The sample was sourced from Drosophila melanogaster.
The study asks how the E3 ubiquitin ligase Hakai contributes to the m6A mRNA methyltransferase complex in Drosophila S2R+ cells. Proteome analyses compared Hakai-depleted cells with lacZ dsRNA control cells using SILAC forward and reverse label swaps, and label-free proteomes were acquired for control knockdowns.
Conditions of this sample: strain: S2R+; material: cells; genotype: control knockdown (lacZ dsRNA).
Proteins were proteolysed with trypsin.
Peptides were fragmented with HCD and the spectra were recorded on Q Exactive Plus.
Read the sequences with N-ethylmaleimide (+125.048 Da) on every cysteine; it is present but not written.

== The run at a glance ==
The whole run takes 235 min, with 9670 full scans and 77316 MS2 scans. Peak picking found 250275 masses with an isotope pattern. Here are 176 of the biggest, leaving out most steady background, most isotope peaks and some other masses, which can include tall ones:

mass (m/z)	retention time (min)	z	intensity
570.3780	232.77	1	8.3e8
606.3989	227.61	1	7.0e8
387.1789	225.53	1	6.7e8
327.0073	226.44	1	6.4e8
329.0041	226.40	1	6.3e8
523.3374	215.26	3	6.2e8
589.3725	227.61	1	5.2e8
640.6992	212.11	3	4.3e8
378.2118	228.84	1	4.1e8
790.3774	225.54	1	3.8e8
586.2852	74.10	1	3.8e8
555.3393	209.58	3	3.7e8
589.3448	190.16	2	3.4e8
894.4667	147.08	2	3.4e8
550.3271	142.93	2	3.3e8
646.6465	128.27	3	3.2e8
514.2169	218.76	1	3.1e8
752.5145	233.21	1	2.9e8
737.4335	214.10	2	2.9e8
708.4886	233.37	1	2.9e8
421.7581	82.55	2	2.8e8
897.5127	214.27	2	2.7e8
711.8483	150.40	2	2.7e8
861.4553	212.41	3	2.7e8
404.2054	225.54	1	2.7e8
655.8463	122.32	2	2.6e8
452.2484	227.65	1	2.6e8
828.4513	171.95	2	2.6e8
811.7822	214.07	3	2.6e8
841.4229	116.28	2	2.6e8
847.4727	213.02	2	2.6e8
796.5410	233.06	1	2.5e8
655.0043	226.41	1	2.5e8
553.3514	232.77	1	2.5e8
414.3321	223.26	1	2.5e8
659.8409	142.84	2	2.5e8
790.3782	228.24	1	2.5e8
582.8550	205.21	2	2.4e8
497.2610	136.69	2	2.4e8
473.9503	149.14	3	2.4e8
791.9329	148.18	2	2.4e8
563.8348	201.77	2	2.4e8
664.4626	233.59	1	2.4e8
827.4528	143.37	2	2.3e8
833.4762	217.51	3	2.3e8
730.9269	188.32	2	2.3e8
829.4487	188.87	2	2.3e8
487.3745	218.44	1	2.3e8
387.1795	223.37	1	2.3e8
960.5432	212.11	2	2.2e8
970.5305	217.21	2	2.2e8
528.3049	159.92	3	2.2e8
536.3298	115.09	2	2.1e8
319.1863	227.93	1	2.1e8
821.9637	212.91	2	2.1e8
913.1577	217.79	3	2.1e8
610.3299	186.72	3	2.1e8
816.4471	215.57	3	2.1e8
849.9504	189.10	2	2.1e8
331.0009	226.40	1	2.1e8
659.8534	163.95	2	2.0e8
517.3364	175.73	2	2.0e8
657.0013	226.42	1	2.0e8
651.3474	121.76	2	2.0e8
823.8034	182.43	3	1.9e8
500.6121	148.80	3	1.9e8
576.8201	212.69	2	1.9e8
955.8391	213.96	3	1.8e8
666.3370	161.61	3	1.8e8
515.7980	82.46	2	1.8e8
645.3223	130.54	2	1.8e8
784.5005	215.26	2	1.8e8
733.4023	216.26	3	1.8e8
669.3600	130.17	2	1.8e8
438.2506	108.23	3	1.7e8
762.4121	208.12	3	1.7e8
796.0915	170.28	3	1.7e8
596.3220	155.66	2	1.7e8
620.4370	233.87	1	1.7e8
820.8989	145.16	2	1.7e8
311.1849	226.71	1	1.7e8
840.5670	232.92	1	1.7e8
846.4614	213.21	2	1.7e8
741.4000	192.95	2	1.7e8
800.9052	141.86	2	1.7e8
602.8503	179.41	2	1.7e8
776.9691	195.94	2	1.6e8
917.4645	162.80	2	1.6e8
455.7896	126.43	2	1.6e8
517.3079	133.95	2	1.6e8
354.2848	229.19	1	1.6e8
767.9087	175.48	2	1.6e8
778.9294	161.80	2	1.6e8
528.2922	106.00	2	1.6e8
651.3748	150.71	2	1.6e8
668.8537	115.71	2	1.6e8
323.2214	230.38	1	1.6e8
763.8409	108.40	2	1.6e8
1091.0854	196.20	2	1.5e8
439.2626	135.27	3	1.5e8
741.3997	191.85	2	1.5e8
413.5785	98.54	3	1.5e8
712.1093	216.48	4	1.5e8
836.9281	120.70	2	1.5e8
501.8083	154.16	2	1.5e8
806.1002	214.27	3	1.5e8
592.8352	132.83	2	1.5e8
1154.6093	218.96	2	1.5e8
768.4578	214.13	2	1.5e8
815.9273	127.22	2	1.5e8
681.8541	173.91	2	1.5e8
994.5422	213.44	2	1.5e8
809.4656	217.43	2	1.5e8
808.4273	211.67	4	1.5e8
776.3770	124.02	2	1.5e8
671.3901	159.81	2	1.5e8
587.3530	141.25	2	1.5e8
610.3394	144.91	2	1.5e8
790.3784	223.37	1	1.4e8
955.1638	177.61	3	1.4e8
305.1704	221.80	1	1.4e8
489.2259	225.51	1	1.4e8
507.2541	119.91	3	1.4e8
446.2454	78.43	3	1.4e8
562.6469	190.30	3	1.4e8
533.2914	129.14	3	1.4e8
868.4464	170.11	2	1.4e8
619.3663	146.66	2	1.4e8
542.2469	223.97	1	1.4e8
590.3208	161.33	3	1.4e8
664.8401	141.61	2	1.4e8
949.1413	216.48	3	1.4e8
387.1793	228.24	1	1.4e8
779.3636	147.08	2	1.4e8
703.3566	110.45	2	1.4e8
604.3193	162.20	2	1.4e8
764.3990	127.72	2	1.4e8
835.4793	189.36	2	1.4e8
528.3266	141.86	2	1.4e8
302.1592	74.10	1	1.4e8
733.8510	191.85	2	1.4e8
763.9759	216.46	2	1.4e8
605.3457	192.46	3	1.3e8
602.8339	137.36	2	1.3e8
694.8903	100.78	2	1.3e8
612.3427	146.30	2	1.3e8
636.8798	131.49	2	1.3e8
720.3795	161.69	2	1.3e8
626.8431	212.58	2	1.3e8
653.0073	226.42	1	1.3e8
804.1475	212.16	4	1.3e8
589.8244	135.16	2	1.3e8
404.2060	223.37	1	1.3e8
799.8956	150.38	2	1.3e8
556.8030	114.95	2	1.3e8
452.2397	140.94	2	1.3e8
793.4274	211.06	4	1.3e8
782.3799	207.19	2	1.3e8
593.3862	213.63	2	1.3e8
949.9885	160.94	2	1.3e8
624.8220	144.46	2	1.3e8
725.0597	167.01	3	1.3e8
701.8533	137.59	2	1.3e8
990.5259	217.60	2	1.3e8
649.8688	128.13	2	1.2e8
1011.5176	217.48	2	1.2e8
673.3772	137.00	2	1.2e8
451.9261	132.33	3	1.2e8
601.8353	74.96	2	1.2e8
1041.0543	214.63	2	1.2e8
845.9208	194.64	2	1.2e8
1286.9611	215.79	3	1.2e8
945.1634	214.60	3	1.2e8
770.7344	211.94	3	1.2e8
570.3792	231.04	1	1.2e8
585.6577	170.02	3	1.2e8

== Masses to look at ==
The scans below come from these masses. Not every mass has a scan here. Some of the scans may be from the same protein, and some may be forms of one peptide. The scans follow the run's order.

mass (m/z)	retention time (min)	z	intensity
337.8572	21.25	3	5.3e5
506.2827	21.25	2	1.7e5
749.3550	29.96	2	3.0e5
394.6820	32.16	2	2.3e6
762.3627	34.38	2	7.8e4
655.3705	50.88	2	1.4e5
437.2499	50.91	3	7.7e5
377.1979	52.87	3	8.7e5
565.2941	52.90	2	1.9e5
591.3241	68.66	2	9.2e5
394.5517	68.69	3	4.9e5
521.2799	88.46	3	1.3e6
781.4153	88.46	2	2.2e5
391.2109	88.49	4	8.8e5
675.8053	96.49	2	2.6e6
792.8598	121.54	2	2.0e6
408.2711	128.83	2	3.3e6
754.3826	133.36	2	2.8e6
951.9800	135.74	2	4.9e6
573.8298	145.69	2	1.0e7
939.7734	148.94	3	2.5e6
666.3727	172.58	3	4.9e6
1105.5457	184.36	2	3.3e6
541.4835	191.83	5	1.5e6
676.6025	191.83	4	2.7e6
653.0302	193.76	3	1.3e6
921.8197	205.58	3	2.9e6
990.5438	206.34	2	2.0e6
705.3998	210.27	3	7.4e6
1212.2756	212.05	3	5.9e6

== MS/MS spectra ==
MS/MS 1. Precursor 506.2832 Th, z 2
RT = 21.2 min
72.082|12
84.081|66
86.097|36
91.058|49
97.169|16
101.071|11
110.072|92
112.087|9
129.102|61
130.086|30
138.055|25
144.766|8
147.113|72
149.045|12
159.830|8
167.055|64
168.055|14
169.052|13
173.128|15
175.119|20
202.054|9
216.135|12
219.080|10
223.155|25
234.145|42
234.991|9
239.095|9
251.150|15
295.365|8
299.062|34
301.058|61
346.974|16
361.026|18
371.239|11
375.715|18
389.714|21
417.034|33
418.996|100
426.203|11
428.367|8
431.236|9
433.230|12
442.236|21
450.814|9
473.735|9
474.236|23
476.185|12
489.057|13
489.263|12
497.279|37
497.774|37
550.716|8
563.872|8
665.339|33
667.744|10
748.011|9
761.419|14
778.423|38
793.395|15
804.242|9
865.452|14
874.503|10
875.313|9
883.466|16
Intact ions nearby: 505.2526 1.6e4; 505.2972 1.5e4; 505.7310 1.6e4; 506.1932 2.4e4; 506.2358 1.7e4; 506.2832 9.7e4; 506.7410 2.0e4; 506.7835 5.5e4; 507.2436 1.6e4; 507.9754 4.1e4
Possible peptides:
  HLREELSK, confident
Peaks accounted for: {"147.11": "y1", "234.15": "y2", "761.42": "y6", "874.50": "y7", "251.15": "b2", "665.34": "b5", "778.42": "b6", "389.71": "b6(2+)", "865.45": "b7", "433.23": "b7(2+)", "129.10": "y1-18", "130.09": "y1-17", "216.14": "y2-18", "223.16": "a2", "497.28": "precursor-18(2+)", "497.77": "precursor-17(2+)", "84.08": "imm. K-17", "86.10": "imm. L/I", "110.07": "imm. H", "112.09": "imm. R-17"}

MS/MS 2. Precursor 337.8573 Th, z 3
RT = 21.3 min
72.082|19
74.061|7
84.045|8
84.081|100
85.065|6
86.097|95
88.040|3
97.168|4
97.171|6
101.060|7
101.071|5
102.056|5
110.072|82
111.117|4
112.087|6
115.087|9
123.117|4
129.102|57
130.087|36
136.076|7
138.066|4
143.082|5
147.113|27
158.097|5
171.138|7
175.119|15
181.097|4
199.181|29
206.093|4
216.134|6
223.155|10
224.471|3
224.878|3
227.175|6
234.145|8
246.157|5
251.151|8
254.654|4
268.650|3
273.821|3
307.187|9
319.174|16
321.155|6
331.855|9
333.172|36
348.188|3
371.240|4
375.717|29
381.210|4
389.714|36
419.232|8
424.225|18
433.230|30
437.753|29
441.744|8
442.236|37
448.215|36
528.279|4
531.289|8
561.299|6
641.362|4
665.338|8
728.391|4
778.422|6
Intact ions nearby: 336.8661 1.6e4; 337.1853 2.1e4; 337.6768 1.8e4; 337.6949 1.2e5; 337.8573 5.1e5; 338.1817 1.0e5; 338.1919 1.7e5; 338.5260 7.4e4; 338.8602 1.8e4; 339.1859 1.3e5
Same neutral mass as scan 1, at another charge and at about the same time. The peaks in common include scan 1's b2, b5, b6, b6(2+), b7(2+), y1 and y2.
Possible peptides:
  HLREELSK, confident
Peaks accounted for: {"147.11": "y1", "74.06": "y1(2+)", "234.15": "y2", "381.21": "y6(2+)", "437.75": "y7(2+)", "251.15": "b2", "268.65": "b4(2+)", "665.34": "b5", "333.17": "b5(2+)", "778.42": "b6", "389.71": "b6(2+)", "433.23": "b7(2+)", "129.10": "y1-18", "130.09": "y1-17", "216.13": "y2-18", "424.23": "b7-18(2+)", "223.16": "a2", "331.86": "precursor-18(3+)", "528.28": "internal LREE", "84.05": "imm. E-18", "84.08": "imm. K-17", "86.10": "imm. L/I", "102.06": "imm. E", "110.07": "imm. H", "112.09": "imm. R-17"}

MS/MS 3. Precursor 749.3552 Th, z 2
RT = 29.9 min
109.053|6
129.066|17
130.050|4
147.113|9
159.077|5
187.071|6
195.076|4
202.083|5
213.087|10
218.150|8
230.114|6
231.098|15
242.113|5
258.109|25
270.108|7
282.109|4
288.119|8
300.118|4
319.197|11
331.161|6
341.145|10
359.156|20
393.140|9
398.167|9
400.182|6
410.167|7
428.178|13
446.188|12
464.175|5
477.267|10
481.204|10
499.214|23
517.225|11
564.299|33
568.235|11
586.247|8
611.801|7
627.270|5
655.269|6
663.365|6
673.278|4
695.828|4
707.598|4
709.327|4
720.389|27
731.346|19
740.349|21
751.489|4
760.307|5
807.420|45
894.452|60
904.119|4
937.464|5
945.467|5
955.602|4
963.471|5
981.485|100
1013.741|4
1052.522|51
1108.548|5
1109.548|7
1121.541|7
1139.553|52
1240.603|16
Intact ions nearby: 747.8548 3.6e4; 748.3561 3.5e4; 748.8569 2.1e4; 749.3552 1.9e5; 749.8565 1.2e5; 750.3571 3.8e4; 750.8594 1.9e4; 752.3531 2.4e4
Possible peptides:
  AGETSASSSGVSSATAK, confident
Peaks accounted for: {"147.11": "y1", "218.15": "y2", "319.20": "y3", "477.27": "y5", "564.30": "y6", "663.37": "y7", "720.39": "y8", "807.42": "y9", "894.45": "y10", "981.49": "y11", "1052.52": "y12", "1139.55": "y13", "1240.60": "y14", "129.07": "b2", "258.11": "b3", "359.16": "b4", "446.19": "b5", "517.23": "b6", "963.47": "y11-18", "1121.54": "y13-18", "611.80": "y14-18(2+)", "341.15": "b4-18", "428.18": "b5-18", "499.21": "b6-18", "586.25": "b7-18", "673.28": "b8-18", "760.31": "b9-18", "230.11": "a3", "331.16": "a4", "740.35": "precursor-18(2+)", "159.08": "internal SA", "187.07": "internal GE", "213.09": "internal ET-18", "231.10": "internal ET", "270.11": "internal GET-18", "288.12": "internal GET"}

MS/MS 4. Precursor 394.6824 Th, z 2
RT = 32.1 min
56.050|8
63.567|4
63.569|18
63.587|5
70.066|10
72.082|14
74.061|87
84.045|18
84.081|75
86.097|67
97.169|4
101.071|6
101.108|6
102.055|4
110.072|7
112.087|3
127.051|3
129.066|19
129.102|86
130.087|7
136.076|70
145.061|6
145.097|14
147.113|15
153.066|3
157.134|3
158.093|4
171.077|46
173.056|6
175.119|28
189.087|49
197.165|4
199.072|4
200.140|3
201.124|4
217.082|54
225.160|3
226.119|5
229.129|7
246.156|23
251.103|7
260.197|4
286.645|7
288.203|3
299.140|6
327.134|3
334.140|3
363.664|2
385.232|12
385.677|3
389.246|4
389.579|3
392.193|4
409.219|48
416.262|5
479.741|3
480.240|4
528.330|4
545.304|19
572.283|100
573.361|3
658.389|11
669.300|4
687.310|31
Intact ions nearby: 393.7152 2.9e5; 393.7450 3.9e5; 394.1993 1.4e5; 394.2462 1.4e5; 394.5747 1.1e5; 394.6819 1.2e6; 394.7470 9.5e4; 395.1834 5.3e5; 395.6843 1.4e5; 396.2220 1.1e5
Possible peptides: no confident match

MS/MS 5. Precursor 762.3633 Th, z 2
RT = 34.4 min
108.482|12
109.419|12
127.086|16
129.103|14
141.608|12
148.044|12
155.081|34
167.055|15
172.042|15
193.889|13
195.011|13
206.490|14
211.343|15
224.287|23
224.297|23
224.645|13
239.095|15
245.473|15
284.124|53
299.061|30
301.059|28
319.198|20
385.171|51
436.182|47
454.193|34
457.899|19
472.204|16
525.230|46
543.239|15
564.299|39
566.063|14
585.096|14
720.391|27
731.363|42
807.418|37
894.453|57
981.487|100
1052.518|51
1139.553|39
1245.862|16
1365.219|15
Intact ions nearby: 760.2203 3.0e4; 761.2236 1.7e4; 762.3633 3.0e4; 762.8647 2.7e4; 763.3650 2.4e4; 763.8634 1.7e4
Against scan 3, this peptide measures about 26.02 Da heavier. The peaks in common include that scan's y3, y6, y8, y9, y10, y11, y12 and y13. Moved by the same mass: scan 3's b2 to 155.08, b3 to 284.12, b4 to 385.17, b5 to 472.20, b6 to 543.24.
Possible peptides:
  [+26.0157]-AGETSASSSGVSSATAK, probable
Peaks accounted for: {"319.20": "y3", "564.30": "y6", "720.39": "y8", "807.42": "y9", "894.45": "y10", "981.49": "y11", "1052.52": "y12", "1139.55": "y13", "155.08": "b2", "284.12": "b3", "385.17": "b4", "472.20": "b5", "543.24": "b6", "129.10": "y1-18", "454.19": "b5-18", "525.23": "b6-18", "127.09": "a2"}

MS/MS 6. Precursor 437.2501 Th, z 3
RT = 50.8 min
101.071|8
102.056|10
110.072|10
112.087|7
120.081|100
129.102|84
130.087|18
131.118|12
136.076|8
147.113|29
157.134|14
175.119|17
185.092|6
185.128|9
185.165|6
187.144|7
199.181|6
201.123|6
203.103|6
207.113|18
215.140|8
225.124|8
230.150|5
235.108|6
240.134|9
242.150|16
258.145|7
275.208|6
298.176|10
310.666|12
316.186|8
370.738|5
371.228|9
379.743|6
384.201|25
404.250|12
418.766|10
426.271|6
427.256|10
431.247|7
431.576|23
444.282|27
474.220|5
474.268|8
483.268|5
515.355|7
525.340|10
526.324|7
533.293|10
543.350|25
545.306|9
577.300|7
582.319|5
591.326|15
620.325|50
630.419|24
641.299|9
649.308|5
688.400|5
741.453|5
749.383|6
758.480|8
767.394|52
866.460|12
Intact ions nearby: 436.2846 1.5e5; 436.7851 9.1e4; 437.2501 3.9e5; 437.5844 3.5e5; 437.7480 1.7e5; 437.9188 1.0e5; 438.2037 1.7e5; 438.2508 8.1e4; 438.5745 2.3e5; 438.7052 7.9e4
Possible peptides:
  KTTLVFSEKEK, confident
Peaks accounted for: {"147.11": "y1", "404.25": "y3", "533.29": "y4", "620.33": "y5", "310.67": "y5(2+)", "767.39": "y6", "384.20": "y6(2+)", "866.46": "y7", "591.33": "y10(2+)", "230.15": "b2", "444.28": "b4", "543.35": "b5", "582.32": "b10(2+)", "129.10": "y1-18", "130.09": "y1-17", "258.15": "y2-18", "749.38": "y6-18", "426.27": "b4-18", "427.26": "b4-17", "525.34": "b5-18", "526.32": "b5-17", "515.36": "a5", "431.25": "precursor-18(3+)", "431.58": "precursor-17(3+)", "185.09": "internal TT-18", "187.14": "internal TL-28", "203.10": "internal TT", "207.11": "internal FS-28", "215.14": "internal TL", "235.11": "internal FS", "298.18": "internal TTL-18", "316.19": "internal TTL", "474.22": "internal SEKE", "102.06": "imm. E", "120.08": "imm. F"}

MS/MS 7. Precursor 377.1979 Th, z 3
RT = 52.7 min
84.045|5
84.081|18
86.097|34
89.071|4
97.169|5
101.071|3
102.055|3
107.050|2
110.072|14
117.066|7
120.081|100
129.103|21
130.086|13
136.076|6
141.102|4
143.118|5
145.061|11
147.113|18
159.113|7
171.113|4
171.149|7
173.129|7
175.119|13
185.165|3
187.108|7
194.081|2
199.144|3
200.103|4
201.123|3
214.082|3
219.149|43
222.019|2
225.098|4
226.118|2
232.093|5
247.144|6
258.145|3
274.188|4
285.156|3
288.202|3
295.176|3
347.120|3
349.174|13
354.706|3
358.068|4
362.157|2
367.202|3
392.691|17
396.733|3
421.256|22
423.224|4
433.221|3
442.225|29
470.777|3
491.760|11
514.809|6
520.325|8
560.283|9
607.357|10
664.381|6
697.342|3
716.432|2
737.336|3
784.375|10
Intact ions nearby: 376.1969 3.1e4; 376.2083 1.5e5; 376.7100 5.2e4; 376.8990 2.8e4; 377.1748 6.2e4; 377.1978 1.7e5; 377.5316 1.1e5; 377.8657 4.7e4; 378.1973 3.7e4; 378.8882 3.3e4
Possible peptides:
  FVVSHHFEK, confident
Peaks accounted for: {"147.11": "y1", "423.22": "y3", "560.28": "y4", "697.34": "y5", "349.17": "y5(2+)", "784.38": "y6", "392.69": "y6(2+)", "442.23": "y7(2+)", "491.76": "y8(2+)", "247.14": "b2", "129.10": "y1-18", "130.09": "y1-17", "258.15": "y2-18", "433.22": "y7-18(2+)", "219.15": "a2", "159.11": "internal VS-28", "171.15": "internal VV-28", "187.11": "internal VS", "199.14": "internal VV", "225.10": "internal SH", "362.16": "internal SHH", "84.05": "imm. E-18", "84.08": "imm. K-17", "102.06": "imm. E", "110.07": "imm. H", "120.08": "imm. F"}

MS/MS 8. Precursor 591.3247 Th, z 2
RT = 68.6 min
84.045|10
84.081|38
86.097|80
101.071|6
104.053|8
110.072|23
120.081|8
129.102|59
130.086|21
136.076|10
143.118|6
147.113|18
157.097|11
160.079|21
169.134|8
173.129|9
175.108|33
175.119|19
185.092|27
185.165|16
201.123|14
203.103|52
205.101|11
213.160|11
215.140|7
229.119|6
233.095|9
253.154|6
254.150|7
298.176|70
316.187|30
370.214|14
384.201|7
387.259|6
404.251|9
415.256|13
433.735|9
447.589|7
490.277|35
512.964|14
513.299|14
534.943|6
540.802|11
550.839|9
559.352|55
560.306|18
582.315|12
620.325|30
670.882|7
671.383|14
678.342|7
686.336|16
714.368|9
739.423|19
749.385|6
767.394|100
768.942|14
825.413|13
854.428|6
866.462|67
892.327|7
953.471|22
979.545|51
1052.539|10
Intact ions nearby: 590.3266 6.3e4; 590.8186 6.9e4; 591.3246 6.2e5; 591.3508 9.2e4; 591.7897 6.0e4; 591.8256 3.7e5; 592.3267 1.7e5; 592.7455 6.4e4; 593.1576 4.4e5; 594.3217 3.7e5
Compared with scan 6, this peptide measures about 128.09 Da lighter. Recurring here: scan 6's y1, y3, y5, y6, y6(2+) and y7. Shifted by that mass: that scan's b4 to 316.19 (b3 here), b5 to 415.26 (b4 here).
Possible peptides:
  TTLVFSEKEK, confident
Peaks accounted for: {"147.11": "y1", "404.25": "y3", "620.33": "y5", "767.39": "y6", "384.20": "y6(2+)", "866.46": "y7", "433.74": "y7(2+)", "979.55": "y8", "490.28": "y8(2+)", "540.80": "y9(2+)", "203.10": "b2", "316.19": "b3", "415.26": "b4", "129.10": "y1-18", "130.09": "y1-17", "749.39": "y6-18", "185.09": "b2-18", "298.18": "b3-18", "175.11": "a2", "387.26": "a4", "582.32": "precursor-18(2+)", "185.17": "internal LV-28", "213.16": "internal LV", "215.14": "internal TL", "84.05": "imm. E-18", "84.08": "imm. K-17", "86.10": "imm. L/I", "120.08": "imm. F"}

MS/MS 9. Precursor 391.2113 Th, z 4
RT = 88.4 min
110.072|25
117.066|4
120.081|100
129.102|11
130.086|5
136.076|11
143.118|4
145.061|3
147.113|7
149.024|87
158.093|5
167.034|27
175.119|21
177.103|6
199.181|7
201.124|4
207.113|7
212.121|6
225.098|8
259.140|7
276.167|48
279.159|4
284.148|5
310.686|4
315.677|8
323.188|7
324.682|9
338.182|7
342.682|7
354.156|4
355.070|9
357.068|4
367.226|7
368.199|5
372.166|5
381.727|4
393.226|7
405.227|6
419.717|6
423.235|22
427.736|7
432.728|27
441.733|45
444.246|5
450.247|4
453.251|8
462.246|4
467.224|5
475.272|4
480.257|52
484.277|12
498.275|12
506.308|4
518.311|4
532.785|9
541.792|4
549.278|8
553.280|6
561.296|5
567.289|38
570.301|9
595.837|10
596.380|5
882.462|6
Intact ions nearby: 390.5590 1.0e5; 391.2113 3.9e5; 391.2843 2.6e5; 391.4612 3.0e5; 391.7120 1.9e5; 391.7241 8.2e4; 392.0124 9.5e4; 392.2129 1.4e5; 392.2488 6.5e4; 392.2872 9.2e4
Possible peptides:
  FSHGVRPTISGFTR, confident
Peaks accounted for: {"175.12": "y1", "276.17": "y2", "423.24": "y3", "212.12": "y3(2+)", "480.26": "y4", "567.29": "y5", "284.15": "y5(2+)", "595.84": "y11(2+)", "372.17": "b3", "342.68": "b6(2+)", "882.46": "b8", "441.73": "b8(2+)", "498.28": "b9(2+)", "541.79": "b10(2+)", "570.30": "b11(2+)", "158.09": "y1-17", "259.14": "y2-17", "405.23": "y3-18", "462.25": "y4-18", "549.28": "y5-18", "354.16": "b3-18", "432.73": "b8-18(2+)", "532.79": "b10-18(2+)", "561.30": "b11-18(2+)", "207.11": "a2", "117.07": "internal SG-28", "145.06": "internal SG", "201.12": "internal IS", "225.10": "internal SH", "110.07": "imm. H", "120.08": "imm. F"}

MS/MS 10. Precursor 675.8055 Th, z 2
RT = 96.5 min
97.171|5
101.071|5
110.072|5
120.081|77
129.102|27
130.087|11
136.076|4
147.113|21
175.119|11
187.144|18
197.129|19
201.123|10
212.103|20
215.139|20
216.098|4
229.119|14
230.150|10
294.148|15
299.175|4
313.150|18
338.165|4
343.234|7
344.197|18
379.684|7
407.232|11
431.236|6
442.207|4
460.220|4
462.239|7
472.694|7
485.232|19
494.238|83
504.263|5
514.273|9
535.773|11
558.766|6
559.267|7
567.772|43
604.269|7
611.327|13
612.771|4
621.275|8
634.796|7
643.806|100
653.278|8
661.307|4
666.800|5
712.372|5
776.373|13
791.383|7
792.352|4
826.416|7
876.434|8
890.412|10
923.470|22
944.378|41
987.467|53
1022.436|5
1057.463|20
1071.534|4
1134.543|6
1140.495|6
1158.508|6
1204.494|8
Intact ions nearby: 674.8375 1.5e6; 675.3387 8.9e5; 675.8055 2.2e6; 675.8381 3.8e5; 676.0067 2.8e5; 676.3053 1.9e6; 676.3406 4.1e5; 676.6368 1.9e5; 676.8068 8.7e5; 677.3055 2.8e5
Possible peptides:
  CDTDRLDIM[+15.9949]K, possible
Peaks accounted for: {"147.11": "y1", "294.15": "y2", "407.23": "y3", "504.26": "y8(2+)", "944.38": "b7", "472.69": "b7(2+)", "1057.46": "b8", "1204.49": "b9", "129.10": "y1-18", "130.09": "y1-17", "230.15": "y2-64", "343.23": "y3-64", "1140.50": "b9-64", "643.81": "precursor-64(2+)", "666.80": "precursor-18(2+)"}
Likely also present: LTFPNTPM[+15.9949]GQAR (2+, m/z 674.84): y1 175.12, b2 215.14, y4 431.24, y7 776.37, y8 890.41, y9 987.47, y10 1134.54

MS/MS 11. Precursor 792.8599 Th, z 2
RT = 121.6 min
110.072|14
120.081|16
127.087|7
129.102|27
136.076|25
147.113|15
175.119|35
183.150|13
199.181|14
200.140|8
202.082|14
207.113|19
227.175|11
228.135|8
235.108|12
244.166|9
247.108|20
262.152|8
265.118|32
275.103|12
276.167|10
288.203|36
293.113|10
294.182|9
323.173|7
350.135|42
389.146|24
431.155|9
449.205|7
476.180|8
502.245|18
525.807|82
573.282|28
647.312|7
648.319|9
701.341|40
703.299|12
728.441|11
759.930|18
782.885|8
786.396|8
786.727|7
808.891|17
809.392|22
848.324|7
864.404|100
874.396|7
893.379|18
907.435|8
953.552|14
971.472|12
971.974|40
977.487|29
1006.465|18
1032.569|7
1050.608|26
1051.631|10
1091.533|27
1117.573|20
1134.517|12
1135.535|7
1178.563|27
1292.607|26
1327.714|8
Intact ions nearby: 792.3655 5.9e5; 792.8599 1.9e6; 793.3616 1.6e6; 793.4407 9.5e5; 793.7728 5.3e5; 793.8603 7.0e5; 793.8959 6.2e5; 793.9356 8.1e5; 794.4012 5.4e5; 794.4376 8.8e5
Possible peptides:
  EYNSNIYQACVR, confident
Peaks accounted for: {"175.12": "y1", "502.25": "y3", "573.28": "y4", "701.34": "y5", "864.40": "y6", "977.49": "y7", "1091.53": "y8", "1178.56": "y9", "1292.61": "y10", "293.11": "b2", "275.10": "b2-18", "389.15": "b3-18", "476.18": "b4-18", "703.30": "b6-18", "265.12": "a2", "136.08": "imm. Y"}

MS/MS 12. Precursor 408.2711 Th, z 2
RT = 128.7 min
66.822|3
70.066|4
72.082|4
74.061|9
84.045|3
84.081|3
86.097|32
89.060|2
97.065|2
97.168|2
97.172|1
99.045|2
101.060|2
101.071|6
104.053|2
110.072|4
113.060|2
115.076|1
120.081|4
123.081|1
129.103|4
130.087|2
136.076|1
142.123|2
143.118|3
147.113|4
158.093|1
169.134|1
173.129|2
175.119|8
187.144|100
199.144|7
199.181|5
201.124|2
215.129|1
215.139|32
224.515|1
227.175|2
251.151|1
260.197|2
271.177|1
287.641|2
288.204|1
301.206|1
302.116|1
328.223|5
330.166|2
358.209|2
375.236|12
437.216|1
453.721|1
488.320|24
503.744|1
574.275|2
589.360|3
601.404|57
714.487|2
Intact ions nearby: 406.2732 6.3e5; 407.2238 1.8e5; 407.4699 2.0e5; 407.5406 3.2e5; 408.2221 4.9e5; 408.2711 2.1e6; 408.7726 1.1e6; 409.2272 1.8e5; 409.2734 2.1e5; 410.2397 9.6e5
Possible peptides:
  TLLLSIR, possible
  TLILSLR, possible
Mass alone cannot separate the I and L versions.
Fragments explained for the leading candidate: {"175.12": "y1", "288.20": "y2", "375.24": "y3", "488.32": "y4", "601.40": "y5", "301.21": "y5(2+)", "714.49": "y6", "215.14": "b2", "328.22": "b3", "158.09": "y1-17", "271.18": "y2-17", "358.21": "y3-17", "74.06": "a1", "187.14": "a2", "173.13": "internal LS-28", "199.18": "internal LL-28", "201.12": "internal LS", "227.18": "internal LL", "86.10": "imm. L/I"}

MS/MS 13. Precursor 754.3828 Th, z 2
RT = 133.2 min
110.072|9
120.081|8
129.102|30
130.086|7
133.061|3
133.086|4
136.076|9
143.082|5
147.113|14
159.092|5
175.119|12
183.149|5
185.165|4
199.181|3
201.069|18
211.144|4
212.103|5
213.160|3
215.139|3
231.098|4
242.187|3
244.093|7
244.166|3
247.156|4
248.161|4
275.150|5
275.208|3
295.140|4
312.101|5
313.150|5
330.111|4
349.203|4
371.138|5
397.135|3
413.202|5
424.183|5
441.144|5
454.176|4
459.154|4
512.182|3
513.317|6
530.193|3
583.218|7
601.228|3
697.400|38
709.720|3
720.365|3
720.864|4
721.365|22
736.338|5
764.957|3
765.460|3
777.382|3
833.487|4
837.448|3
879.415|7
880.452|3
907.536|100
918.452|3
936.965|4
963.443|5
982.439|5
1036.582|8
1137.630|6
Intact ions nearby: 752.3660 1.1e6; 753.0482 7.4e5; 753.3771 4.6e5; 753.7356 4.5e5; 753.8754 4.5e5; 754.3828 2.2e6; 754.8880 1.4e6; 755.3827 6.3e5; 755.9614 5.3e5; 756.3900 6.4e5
Possible peptides:
  AACTEPLPSPLQR, confident
Peaks accounted for: {"175.12": "y1", "513.32": "y4", "697.40": "y6", "349.20": "y6(2+)", "907.54": "y8", "1036.58": "y9", "1137.63": "y10", "143.08": "b2", "371.14": "b3", "601.23": "b5", "454.18": "b4-18", "583.22": "b5-18", "183.15": "internal PL-28", "211.14": "internal PL", "231.10": "internal TE", "312.10": "internal CT-18", "330.11": "internal CT", "441.14": "internal CTE-18", "459.15": "internal CTE", "530.19": "internal ACTE"}

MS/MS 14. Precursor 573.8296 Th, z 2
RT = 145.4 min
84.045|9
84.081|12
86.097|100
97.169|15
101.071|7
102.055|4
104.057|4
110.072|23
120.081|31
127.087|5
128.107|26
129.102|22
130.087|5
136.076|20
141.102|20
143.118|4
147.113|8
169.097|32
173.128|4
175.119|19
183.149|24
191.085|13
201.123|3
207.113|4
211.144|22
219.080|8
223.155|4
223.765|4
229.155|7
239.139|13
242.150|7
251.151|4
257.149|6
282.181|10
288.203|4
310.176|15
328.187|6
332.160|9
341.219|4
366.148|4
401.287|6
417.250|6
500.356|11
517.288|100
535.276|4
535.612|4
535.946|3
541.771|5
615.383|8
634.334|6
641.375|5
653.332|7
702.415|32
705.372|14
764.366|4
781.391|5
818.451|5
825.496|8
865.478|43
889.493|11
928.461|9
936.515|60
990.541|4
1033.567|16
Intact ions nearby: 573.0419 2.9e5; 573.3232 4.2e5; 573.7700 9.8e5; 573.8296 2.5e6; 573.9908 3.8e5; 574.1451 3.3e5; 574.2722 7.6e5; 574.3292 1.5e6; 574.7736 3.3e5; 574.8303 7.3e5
Possible peptides:
  LPAYSDVLLR, confident
Peaks accounted for: {"175.12": "y1", "288.20": "y2", "401.29": "y3", "500.36": "y4", "615.38": "y5", "702.42": "y6", "865.48": "y7", "936.52": "y8", "1033.57": "y9", "517.29": "y9(2+)", "211.14": "b2", "282.18": "b3", "183.15": "a2", "141.10": "internal PA-28", "169.10": "internal PA", "328.19": "internal DVL", "332.16": "internal PAY", "86.10": "imm. L/I", "136.08": "imm. Y"}

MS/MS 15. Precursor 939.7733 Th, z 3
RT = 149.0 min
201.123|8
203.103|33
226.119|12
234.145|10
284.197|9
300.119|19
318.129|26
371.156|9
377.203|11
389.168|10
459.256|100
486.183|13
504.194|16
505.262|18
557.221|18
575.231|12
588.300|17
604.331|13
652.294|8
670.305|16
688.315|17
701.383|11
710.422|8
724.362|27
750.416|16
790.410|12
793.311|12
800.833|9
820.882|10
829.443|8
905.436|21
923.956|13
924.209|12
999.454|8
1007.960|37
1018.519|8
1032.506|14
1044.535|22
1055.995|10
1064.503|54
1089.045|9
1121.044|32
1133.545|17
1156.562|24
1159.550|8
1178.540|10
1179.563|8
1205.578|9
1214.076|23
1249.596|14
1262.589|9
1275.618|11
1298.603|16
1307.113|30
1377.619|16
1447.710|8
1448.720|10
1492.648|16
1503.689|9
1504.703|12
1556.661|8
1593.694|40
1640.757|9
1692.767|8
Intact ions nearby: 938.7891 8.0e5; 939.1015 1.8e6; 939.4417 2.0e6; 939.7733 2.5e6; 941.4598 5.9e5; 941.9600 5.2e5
Possible peptides:
  TTDADALINM[+15.9949]LHTNEDGSAQLEPQSK isolated at M+2, confident
Peaks accounted for: {"234.15": "y2", "459.26": "y4", "588.30": "y5", "701.38": "y6", "829.44": "y7", "1044.54": "y10", "1159.55": "y11", "1503.69": "y14", "1640.76": "y15", "820.88": "y15(2+)", "1007.96": "y18(2+)", "1064.50": "y19(2+)", "1121.04": "y20(2+)", "1156.56": "y21(2+)", "1214.08": "y22(2+)", "1249.60": "y23(2+)", "1307.11": "y24(2+)", "203.10": "b2", "318.13": "b3", "389.17": "b4", "504.19": "b5", "575.23": "b6", "688.32": "b7", "999.45": "y18-17(2+)", "1032.51": "y19-64(2+)", "1056.00": "y19-17(2+)", "1089.05": "y20-64(2+)", "1298.60": "y24-17(2+)", "300.12": "b3-18", "371.16": "b4-18", "486.18": "b5-18", "557.22": "b6-18", "670.31": "b7-18", "226.12": "internal PQ", "1504.70": "y14 M+1"}

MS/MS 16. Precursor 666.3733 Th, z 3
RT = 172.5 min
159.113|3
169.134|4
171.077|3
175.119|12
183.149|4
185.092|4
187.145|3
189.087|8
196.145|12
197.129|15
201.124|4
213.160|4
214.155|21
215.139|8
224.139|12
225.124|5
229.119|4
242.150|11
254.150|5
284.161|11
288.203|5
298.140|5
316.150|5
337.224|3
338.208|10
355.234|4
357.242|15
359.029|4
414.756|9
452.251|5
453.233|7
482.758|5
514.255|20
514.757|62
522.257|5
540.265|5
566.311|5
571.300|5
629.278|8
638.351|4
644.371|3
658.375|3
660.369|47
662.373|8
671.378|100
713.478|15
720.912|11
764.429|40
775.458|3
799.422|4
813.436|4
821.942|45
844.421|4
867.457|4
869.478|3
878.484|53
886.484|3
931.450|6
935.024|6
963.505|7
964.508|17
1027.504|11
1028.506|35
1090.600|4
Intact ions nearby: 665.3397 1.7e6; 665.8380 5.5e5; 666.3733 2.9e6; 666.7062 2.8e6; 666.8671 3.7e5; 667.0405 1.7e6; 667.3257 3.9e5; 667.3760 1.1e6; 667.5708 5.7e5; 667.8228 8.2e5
Possible peptides:
  QLLDSVPLSTDDGVLLRR, confident
Peaks accounted for: {"175.12": "y1", "713.48": "y6", "357.24": "y6(2+)", "414.76": "y7(2+)", "566.31": "y10(2+)", "671.38": "y12(2+)", "720.91": "y13(2+)", "764.43": "y14(2+)", "821.94": "y15(2+)", "878.48": "y16(2+)", "935.02": "y17(2+)", "242.15": "b2", "355.23": "b3", "662.37": "y12-18(2+)", "813.44": "y15-17(2+)", "869.48": "y16-18(2+)", "224.14": "b2-18", "225.12": "b2-17", "337.22": "b3-18", "338.21": "b3-17", "452.25": "b4-18", "453.23": "b4-17", "540.27": "b5-17", "638.35": "b6-18", "214.16": "a2", "660.37": "precursor-18(3+)", "169.13": "internal VP-28", "171.08": "internal ST-18", "189.09": "internal ST", "197.13": "internal VP", "201.12": "internal LS", "213.16": "internal VL", "229.12": "internal LD", "284.16": "internal SVP", "298.14": "internal LDS-18", "316.15": "internal LDS", "514.26": "internal PLSTD", "629.28": "internal PLSTDD"}

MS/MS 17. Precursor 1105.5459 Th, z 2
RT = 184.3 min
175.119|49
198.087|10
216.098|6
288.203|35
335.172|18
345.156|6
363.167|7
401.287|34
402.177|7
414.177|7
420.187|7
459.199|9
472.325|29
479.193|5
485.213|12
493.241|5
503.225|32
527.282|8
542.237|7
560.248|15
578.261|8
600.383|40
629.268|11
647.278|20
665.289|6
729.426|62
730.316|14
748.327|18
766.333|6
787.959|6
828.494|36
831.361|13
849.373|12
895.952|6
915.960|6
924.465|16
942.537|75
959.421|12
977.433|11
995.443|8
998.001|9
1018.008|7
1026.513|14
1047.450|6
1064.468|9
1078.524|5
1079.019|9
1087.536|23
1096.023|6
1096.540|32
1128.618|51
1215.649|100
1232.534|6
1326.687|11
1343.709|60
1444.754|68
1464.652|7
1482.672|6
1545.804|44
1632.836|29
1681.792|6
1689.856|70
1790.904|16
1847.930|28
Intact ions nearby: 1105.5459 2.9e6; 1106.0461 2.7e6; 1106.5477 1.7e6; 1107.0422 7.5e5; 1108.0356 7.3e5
Possible peptides:
  GTGFGTGSTTQSWNVEQALLR, confident
Peaks accounted for: {"175.12": "y1", "288.20": "y2", "401.29": "y3", "472.33": "y4", "600.38": "y5", "729.43": "y6", "828.49": "y7", "942.54": "y8", "1128.62": "y9", "1215.65": "y10", "1343.71": "y11", "1444.75": "y12", "1545.80": "y13", "1632.84": "y14", "1689.86": "y15", "1790.90": "y16", "895.95": "y16(2+)", "1847.93": "y17", "924.47": "y17(2+)", "998.00": "y18(2+)", "1026.51": "y19(2+)", "216.10": "b3", "363.17": "b4", "420.19": "b5", "578.26": "b7", "665.29": "b8", "766.33": "b9", "995.44": "b11", "1326.69": "y11-17", "915.96": "y17-17(2+)", "1018.01": "y19-17(2+)", "198.09": "b3-18", "345.16": "b4-18", "402.18": "b5-18", "503.23": "b6-18", "560.25": "b7-18", "647.28": "b8-18", "748.33": "b9-18", "849.37": "b10-18", "977.43": "b11-18", "1064.47": "b12-18", "1464.65": "b15-17", "335.17": "a4", "1096.54": "precursor-18(2+)"}

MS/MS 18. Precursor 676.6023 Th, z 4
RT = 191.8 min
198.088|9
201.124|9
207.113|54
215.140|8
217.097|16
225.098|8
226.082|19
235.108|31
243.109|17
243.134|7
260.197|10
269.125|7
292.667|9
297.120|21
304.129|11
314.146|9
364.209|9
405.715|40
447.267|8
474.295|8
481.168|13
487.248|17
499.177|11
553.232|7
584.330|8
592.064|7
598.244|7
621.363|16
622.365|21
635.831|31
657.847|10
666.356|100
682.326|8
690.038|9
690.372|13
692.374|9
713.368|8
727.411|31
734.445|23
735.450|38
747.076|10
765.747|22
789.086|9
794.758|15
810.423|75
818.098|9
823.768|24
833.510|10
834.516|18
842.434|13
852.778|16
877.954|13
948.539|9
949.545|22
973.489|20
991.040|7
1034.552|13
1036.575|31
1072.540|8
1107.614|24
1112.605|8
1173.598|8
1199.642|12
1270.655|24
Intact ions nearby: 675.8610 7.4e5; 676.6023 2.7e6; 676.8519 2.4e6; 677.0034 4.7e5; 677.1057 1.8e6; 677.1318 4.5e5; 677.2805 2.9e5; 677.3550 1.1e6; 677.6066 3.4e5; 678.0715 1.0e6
Possible peptides:
  FSSSGGLSLLAHYLPTVYPEHSGRK, confident
Peaks accounted for: {"447.27": "y4", "584.33": "y5", "292.67": "y5(2+)", "713.37": "y6", "810.42": "y7", "405.72": "y7(2+)", "973.49": "y8", "487.25": "y8(2+)", "1173.60": "y10", "1270.66": "y11", "635.83": "y11(2+)", "692.37": "y12(2+)", "842.43": "y14(2+)", "877.95": "y15(2+)", "991.04": "y17(2+)", "1034.55": "y18(2+)", "690.04": "y18(3+)", "765.75": "y21(3+)", "794.76": "y22(3+)", "823.77": "y23(3+)", "852.78": "y24(3+)", "235.11": "b2", "217.10": "b2-18", "304.13": "b3-18", "207.11": "a2", "201.12": "internal LS", "225.10": "internal HS", "690.37": "y18(3+) M+1"}

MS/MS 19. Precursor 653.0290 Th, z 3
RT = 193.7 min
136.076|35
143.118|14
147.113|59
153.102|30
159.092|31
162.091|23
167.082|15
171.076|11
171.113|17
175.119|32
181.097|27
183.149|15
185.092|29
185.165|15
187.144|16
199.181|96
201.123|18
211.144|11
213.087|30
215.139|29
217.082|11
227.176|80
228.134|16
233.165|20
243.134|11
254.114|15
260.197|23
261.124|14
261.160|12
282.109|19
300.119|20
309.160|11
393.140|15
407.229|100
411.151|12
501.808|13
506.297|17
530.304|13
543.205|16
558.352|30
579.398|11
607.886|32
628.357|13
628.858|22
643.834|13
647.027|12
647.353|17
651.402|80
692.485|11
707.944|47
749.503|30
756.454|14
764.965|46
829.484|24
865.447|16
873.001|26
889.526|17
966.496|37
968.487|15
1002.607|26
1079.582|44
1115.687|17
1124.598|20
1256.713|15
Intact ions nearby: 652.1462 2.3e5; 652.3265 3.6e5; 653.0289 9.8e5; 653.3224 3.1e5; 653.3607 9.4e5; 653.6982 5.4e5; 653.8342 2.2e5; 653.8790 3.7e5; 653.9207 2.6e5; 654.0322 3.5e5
Possible peptides:
  [+26.0157]-EGSENLSVLLQRPTFLK, probable
Peaks accounted for: {"147.11": "y1", "260.20": "y2", "889.53": "y7", "1002.61": "y8", "501.81": "y8(2+)", "1115.69": "y9", "558.35": "y9(2+)", "607.89": "y10(2+)", "651.40": "y11(2+)", "707.94": "y12(2+)", "764.97": "y13(2+)", "829.48": "y14(2+)", "873.00": "y15(2+)", "213.09": "b2", "300.12": "b3", "543.21": "b5", "756.45": "y13-17(2+)", "282.11": "b3-18", "411.15": "b4-18", "185.09": "a2", "647.03": "precursor-18(3+)", "647.35": "precursor-17(3+)"}

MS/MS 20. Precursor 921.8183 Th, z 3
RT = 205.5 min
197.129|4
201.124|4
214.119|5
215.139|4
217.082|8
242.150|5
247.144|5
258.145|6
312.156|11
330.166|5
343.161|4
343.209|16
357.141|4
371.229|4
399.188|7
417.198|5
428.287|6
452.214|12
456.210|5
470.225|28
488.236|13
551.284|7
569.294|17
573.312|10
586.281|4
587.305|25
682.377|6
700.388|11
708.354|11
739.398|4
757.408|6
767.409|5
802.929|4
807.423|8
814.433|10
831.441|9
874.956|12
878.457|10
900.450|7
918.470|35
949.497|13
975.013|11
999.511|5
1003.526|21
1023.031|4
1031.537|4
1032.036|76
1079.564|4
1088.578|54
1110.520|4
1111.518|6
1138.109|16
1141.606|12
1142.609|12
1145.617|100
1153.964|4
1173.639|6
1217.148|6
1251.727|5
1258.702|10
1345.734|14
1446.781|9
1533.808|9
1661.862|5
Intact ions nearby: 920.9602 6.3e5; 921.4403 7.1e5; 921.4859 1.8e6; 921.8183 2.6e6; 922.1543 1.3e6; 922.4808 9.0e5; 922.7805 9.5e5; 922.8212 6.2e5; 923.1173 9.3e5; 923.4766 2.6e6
Possible peptides:
  DTLSAVLGGISSGASTSLPVAAVNNHPAR isolated at M+1, confident
Peaks accounted for: {"343.21": "y3", "708.35": "y6", "807.42": "y7", "878.46": "y8", "949.50": "y9", "1145.62": "y11", "573.31": "y11(2+)", "1258.70": "y12", "1345.73": "y13", "1446.78": "y14", "1533.81": "y15", "767.41": "y15(2+)", "802.93": "y16(2+)", "1661.86": "y17", "831.44": "y17(2+)", "874.96": "y18(2+)", "918.47": "y19(2+)", "975.01": "y20(2+)", "1003.53": "y21(2+)", "1032.04": "y22(2+)", "1088.58": "y23(2+)", "1138.11": "y24(2+)", "1173.64": "y25(2+)", "1217.15": "y26(2+)", "217.08": "b2", "330.17": "b3", "417.20": "b4", "488.24": "b5", "587.31": "b6", "700.39": "b7", "757.41": "b8", "814.43": "b9", "1031.54": "y10-17", "1023.03": "y22-18(2+)", "1079.56": "y23-18(2+)", "312.16": "b3-18", "399.19": "b4-18", "470.23": "b5-18", "569.29": "b6-18", "682.38": "b7-18", "739.40": "b8-18", "197.13": "internal PV", "201.12": "internal LS", "214.12": "internal VN", "215.14": "internal TL", "242.15": "internal VAA", "258.15": "internal SAV", "371.23": "internal LSAV"}

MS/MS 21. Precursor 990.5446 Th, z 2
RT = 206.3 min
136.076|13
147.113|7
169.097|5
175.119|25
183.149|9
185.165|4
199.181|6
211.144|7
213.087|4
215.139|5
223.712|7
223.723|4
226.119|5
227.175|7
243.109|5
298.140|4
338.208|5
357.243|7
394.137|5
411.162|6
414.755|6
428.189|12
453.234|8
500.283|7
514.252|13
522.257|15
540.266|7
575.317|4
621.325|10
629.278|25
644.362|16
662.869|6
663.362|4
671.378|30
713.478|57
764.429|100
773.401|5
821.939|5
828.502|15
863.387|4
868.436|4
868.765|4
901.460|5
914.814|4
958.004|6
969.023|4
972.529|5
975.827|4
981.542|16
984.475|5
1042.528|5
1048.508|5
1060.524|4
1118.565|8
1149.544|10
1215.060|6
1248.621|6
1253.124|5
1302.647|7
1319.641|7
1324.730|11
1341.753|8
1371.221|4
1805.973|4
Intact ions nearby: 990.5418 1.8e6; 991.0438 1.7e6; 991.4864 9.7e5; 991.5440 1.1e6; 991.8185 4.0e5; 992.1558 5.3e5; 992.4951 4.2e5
Compared with scan 16, this peptide measures about 17.02 Da lighter. Shared peaks include scan 16's y1, y6, y12(2+), y14(2+) and y15(2+). Moved by the same mass: scan 16's b3 to 338.21.
Possible peptides:
  [-17.0265]-QLLDSVPLSTDDGVLLRR, probable
Peaks accounted for: {"175.12": "y1", "713.48": "y6", "828.50": "y7", "1341.75": "y12", "671.38": "y12(2+)", "764.43": "y14(2+)", "821.94": "y15(2+)", "338.21": "b3", "453.23": "b4", "540.27": "b5", "1805.97": "b17", "1324.73": "y12-17", "662.87": "y12-17(2+)", "522.26": "b5-18", "621.33": "b6-18", "981.54": "precursor-18(2+)", "183.15": "internal PL-28", "199.18": "internal LL-28", "211.14": "internal PL", "227.18": "internal LL", "514.25": "internal PLSTD", "629.28": "internal PLSTDD"}

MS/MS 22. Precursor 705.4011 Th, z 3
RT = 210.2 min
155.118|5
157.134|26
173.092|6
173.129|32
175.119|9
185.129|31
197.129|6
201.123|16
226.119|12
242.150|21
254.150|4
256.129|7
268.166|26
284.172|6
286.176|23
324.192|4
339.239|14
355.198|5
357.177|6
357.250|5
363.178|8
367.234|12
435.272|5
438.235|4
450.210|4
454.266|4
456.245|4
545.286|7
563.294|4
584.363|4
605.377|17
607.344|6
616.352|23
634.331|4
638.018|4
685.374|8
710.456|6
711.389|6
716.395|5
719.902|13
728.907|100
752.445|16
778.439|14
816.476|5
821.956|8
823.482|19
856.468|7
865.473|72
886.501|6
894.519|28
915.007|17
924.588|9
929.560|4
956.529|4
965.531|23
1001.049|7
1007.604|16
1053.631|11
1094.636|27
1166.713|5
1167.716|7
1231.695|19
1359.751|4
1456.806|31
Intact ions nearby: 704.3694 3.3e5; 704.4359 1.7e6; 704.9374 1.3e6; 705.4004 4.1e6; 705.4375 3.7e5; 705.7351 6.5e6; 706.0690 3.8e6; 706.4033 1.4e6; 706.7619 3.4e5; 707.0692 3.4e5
Possible peptides:
  LATVSSVPQHSLAAFGLFLR, probable
Peaks accounted for: {"175.12": "y1", "435.27": "y3", "605.38": "y5", "752.45": "y6", "823.48": "y7", "894.52": "y8", "1007.60": "y9", "1094.64": "y10", "1231.70": "y11", "616.35": "y11(2+)", "1359.75": "y12", "1456.81": "y13", "728.91": "y13(2+)", "778.44": "y14(2+)", "821.96": "y15(2+)", "865.47": "y16(2+)", "915.01": "y17(2+)", "965.53": "y18(2+)", "1001.05": "y19(2+)", "185.13": "b2", "286.18": "b3", "607.34": "y11-18(2+)", "719.90": "y13-18(2+)", "856.47": "y16-18(2+)", "956.53": "y18-18(2+)", "268.17": "b3-18", "367.23": "b4-18", "454.27": "b5-18", "545.29": "b11-18(2+)", "157.13": "a2", "173.09": "internal AT", "173.13": "internal TV-28", "197.13": "internal VP", "201.12": "internal TV", "226.12": "internal PQ", "363.18": "internal PQH", "450.21": "internal PQHS", "563.29": "internal PQHSL", "634.33": "internal PQHSLA"}

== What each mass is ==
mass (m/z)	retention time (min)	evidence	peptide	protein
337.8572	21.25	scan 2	HLREELSK	Bruce
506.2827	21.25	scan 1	HLREELSK	Bruce
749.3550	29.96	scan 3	AGETSASSSGVSSATAK	Bruce
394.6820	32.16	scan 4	not assigned	-
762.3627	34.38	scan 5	[+26.0157]-AGETSASSSGVSSATAK	Bruce
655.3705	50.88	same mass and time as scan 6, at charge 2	KTTLVFSEKEK	Bruce
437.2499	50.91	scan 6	KTTLVFSEKEK	Bruce
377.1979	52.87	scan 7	FVVSHHFEK	Bruce
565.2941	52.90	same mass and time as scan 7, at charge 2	FVVSHHFEK	Bruce
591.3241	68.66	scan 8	TTLVFSEKEK	Bruce
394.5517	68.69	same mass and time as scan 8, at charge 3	TTLVFSEKEK	Bruce
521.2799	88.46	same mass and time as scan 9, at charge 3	FSHGVRPTISGFTR	Bruce
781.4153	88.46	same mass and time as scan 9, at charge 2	FSHGVRPTISGFTR	Bruce
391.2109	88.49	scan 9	FSHGVRPTISGFTR	Bruce
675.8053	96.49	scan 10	CDTDRLDIM[+15.9949]K (only a guess)	Bruce, if the peptide is right
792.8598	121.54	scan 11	EYNSNIYQACVR	Bruce
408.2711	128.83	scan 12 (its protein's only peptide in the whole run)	TLLLSIR (I or L uncertain)	Dscam1 (rests on one peptide)
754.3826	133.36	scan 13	AACTEPLPSPLQR	Bruce
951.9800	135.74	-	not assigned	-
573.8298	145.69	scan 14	LPAYSDVLLR	Bruce
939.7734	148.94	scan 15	TTDADALINM[+15.9949]LHTNEDGSAQLEPQSK isolated at M+2	Bruce
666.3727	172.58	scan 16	QLLDSVPLSTDDGVLLRR	Bruce
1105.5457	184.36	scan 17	GTGFGTGSTTQSWNVEQALLR	Bruce
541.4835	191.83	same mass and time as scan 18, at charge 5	FSSSGGLSLLAHYLPTVYPEHSGRK	Bruce
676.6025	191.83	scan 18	FSSSGGLSLLAHYLPTVYPEHSGRK	Bruce
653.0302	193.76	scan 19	[+26.0157]-EGSENLSVLLQRPTFLK	Bruce
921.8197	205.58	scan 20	DTLSAVLGGISSGASTSLPVAAVNNHPAR isolated at M+1	Bruce
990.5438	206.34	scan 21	[-17.0265]-QLLDSVPLSTDDGVLLRR	Bruce
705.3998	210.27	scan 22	LATVSSVPQHSLAAFGLFLR	Bruce
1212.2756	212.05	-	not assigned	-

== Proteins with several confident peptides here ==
- Scans 1, 2, 3, 5, 6, 7, 8, 9, 11, 13, 14, 15, 16, 17, 18, 19, 20, 21 and 22: 16 peptides of Dual E2 ubiquitin-conjugating enzyme/E3 ubiquitin-protein ligase BIRC6 (Bruce, A0A0B4KG50). These scans cover residues 3641-3657, 3843-3856, 3883-3911, 3952-3968, 4107-4154, 4185-4214, 4257-4274, 4357-4377, 4556-4581, 4612-4620, 4785-4796 and 4862-4869 of its 4976 residues. Scan 10 may belong here too.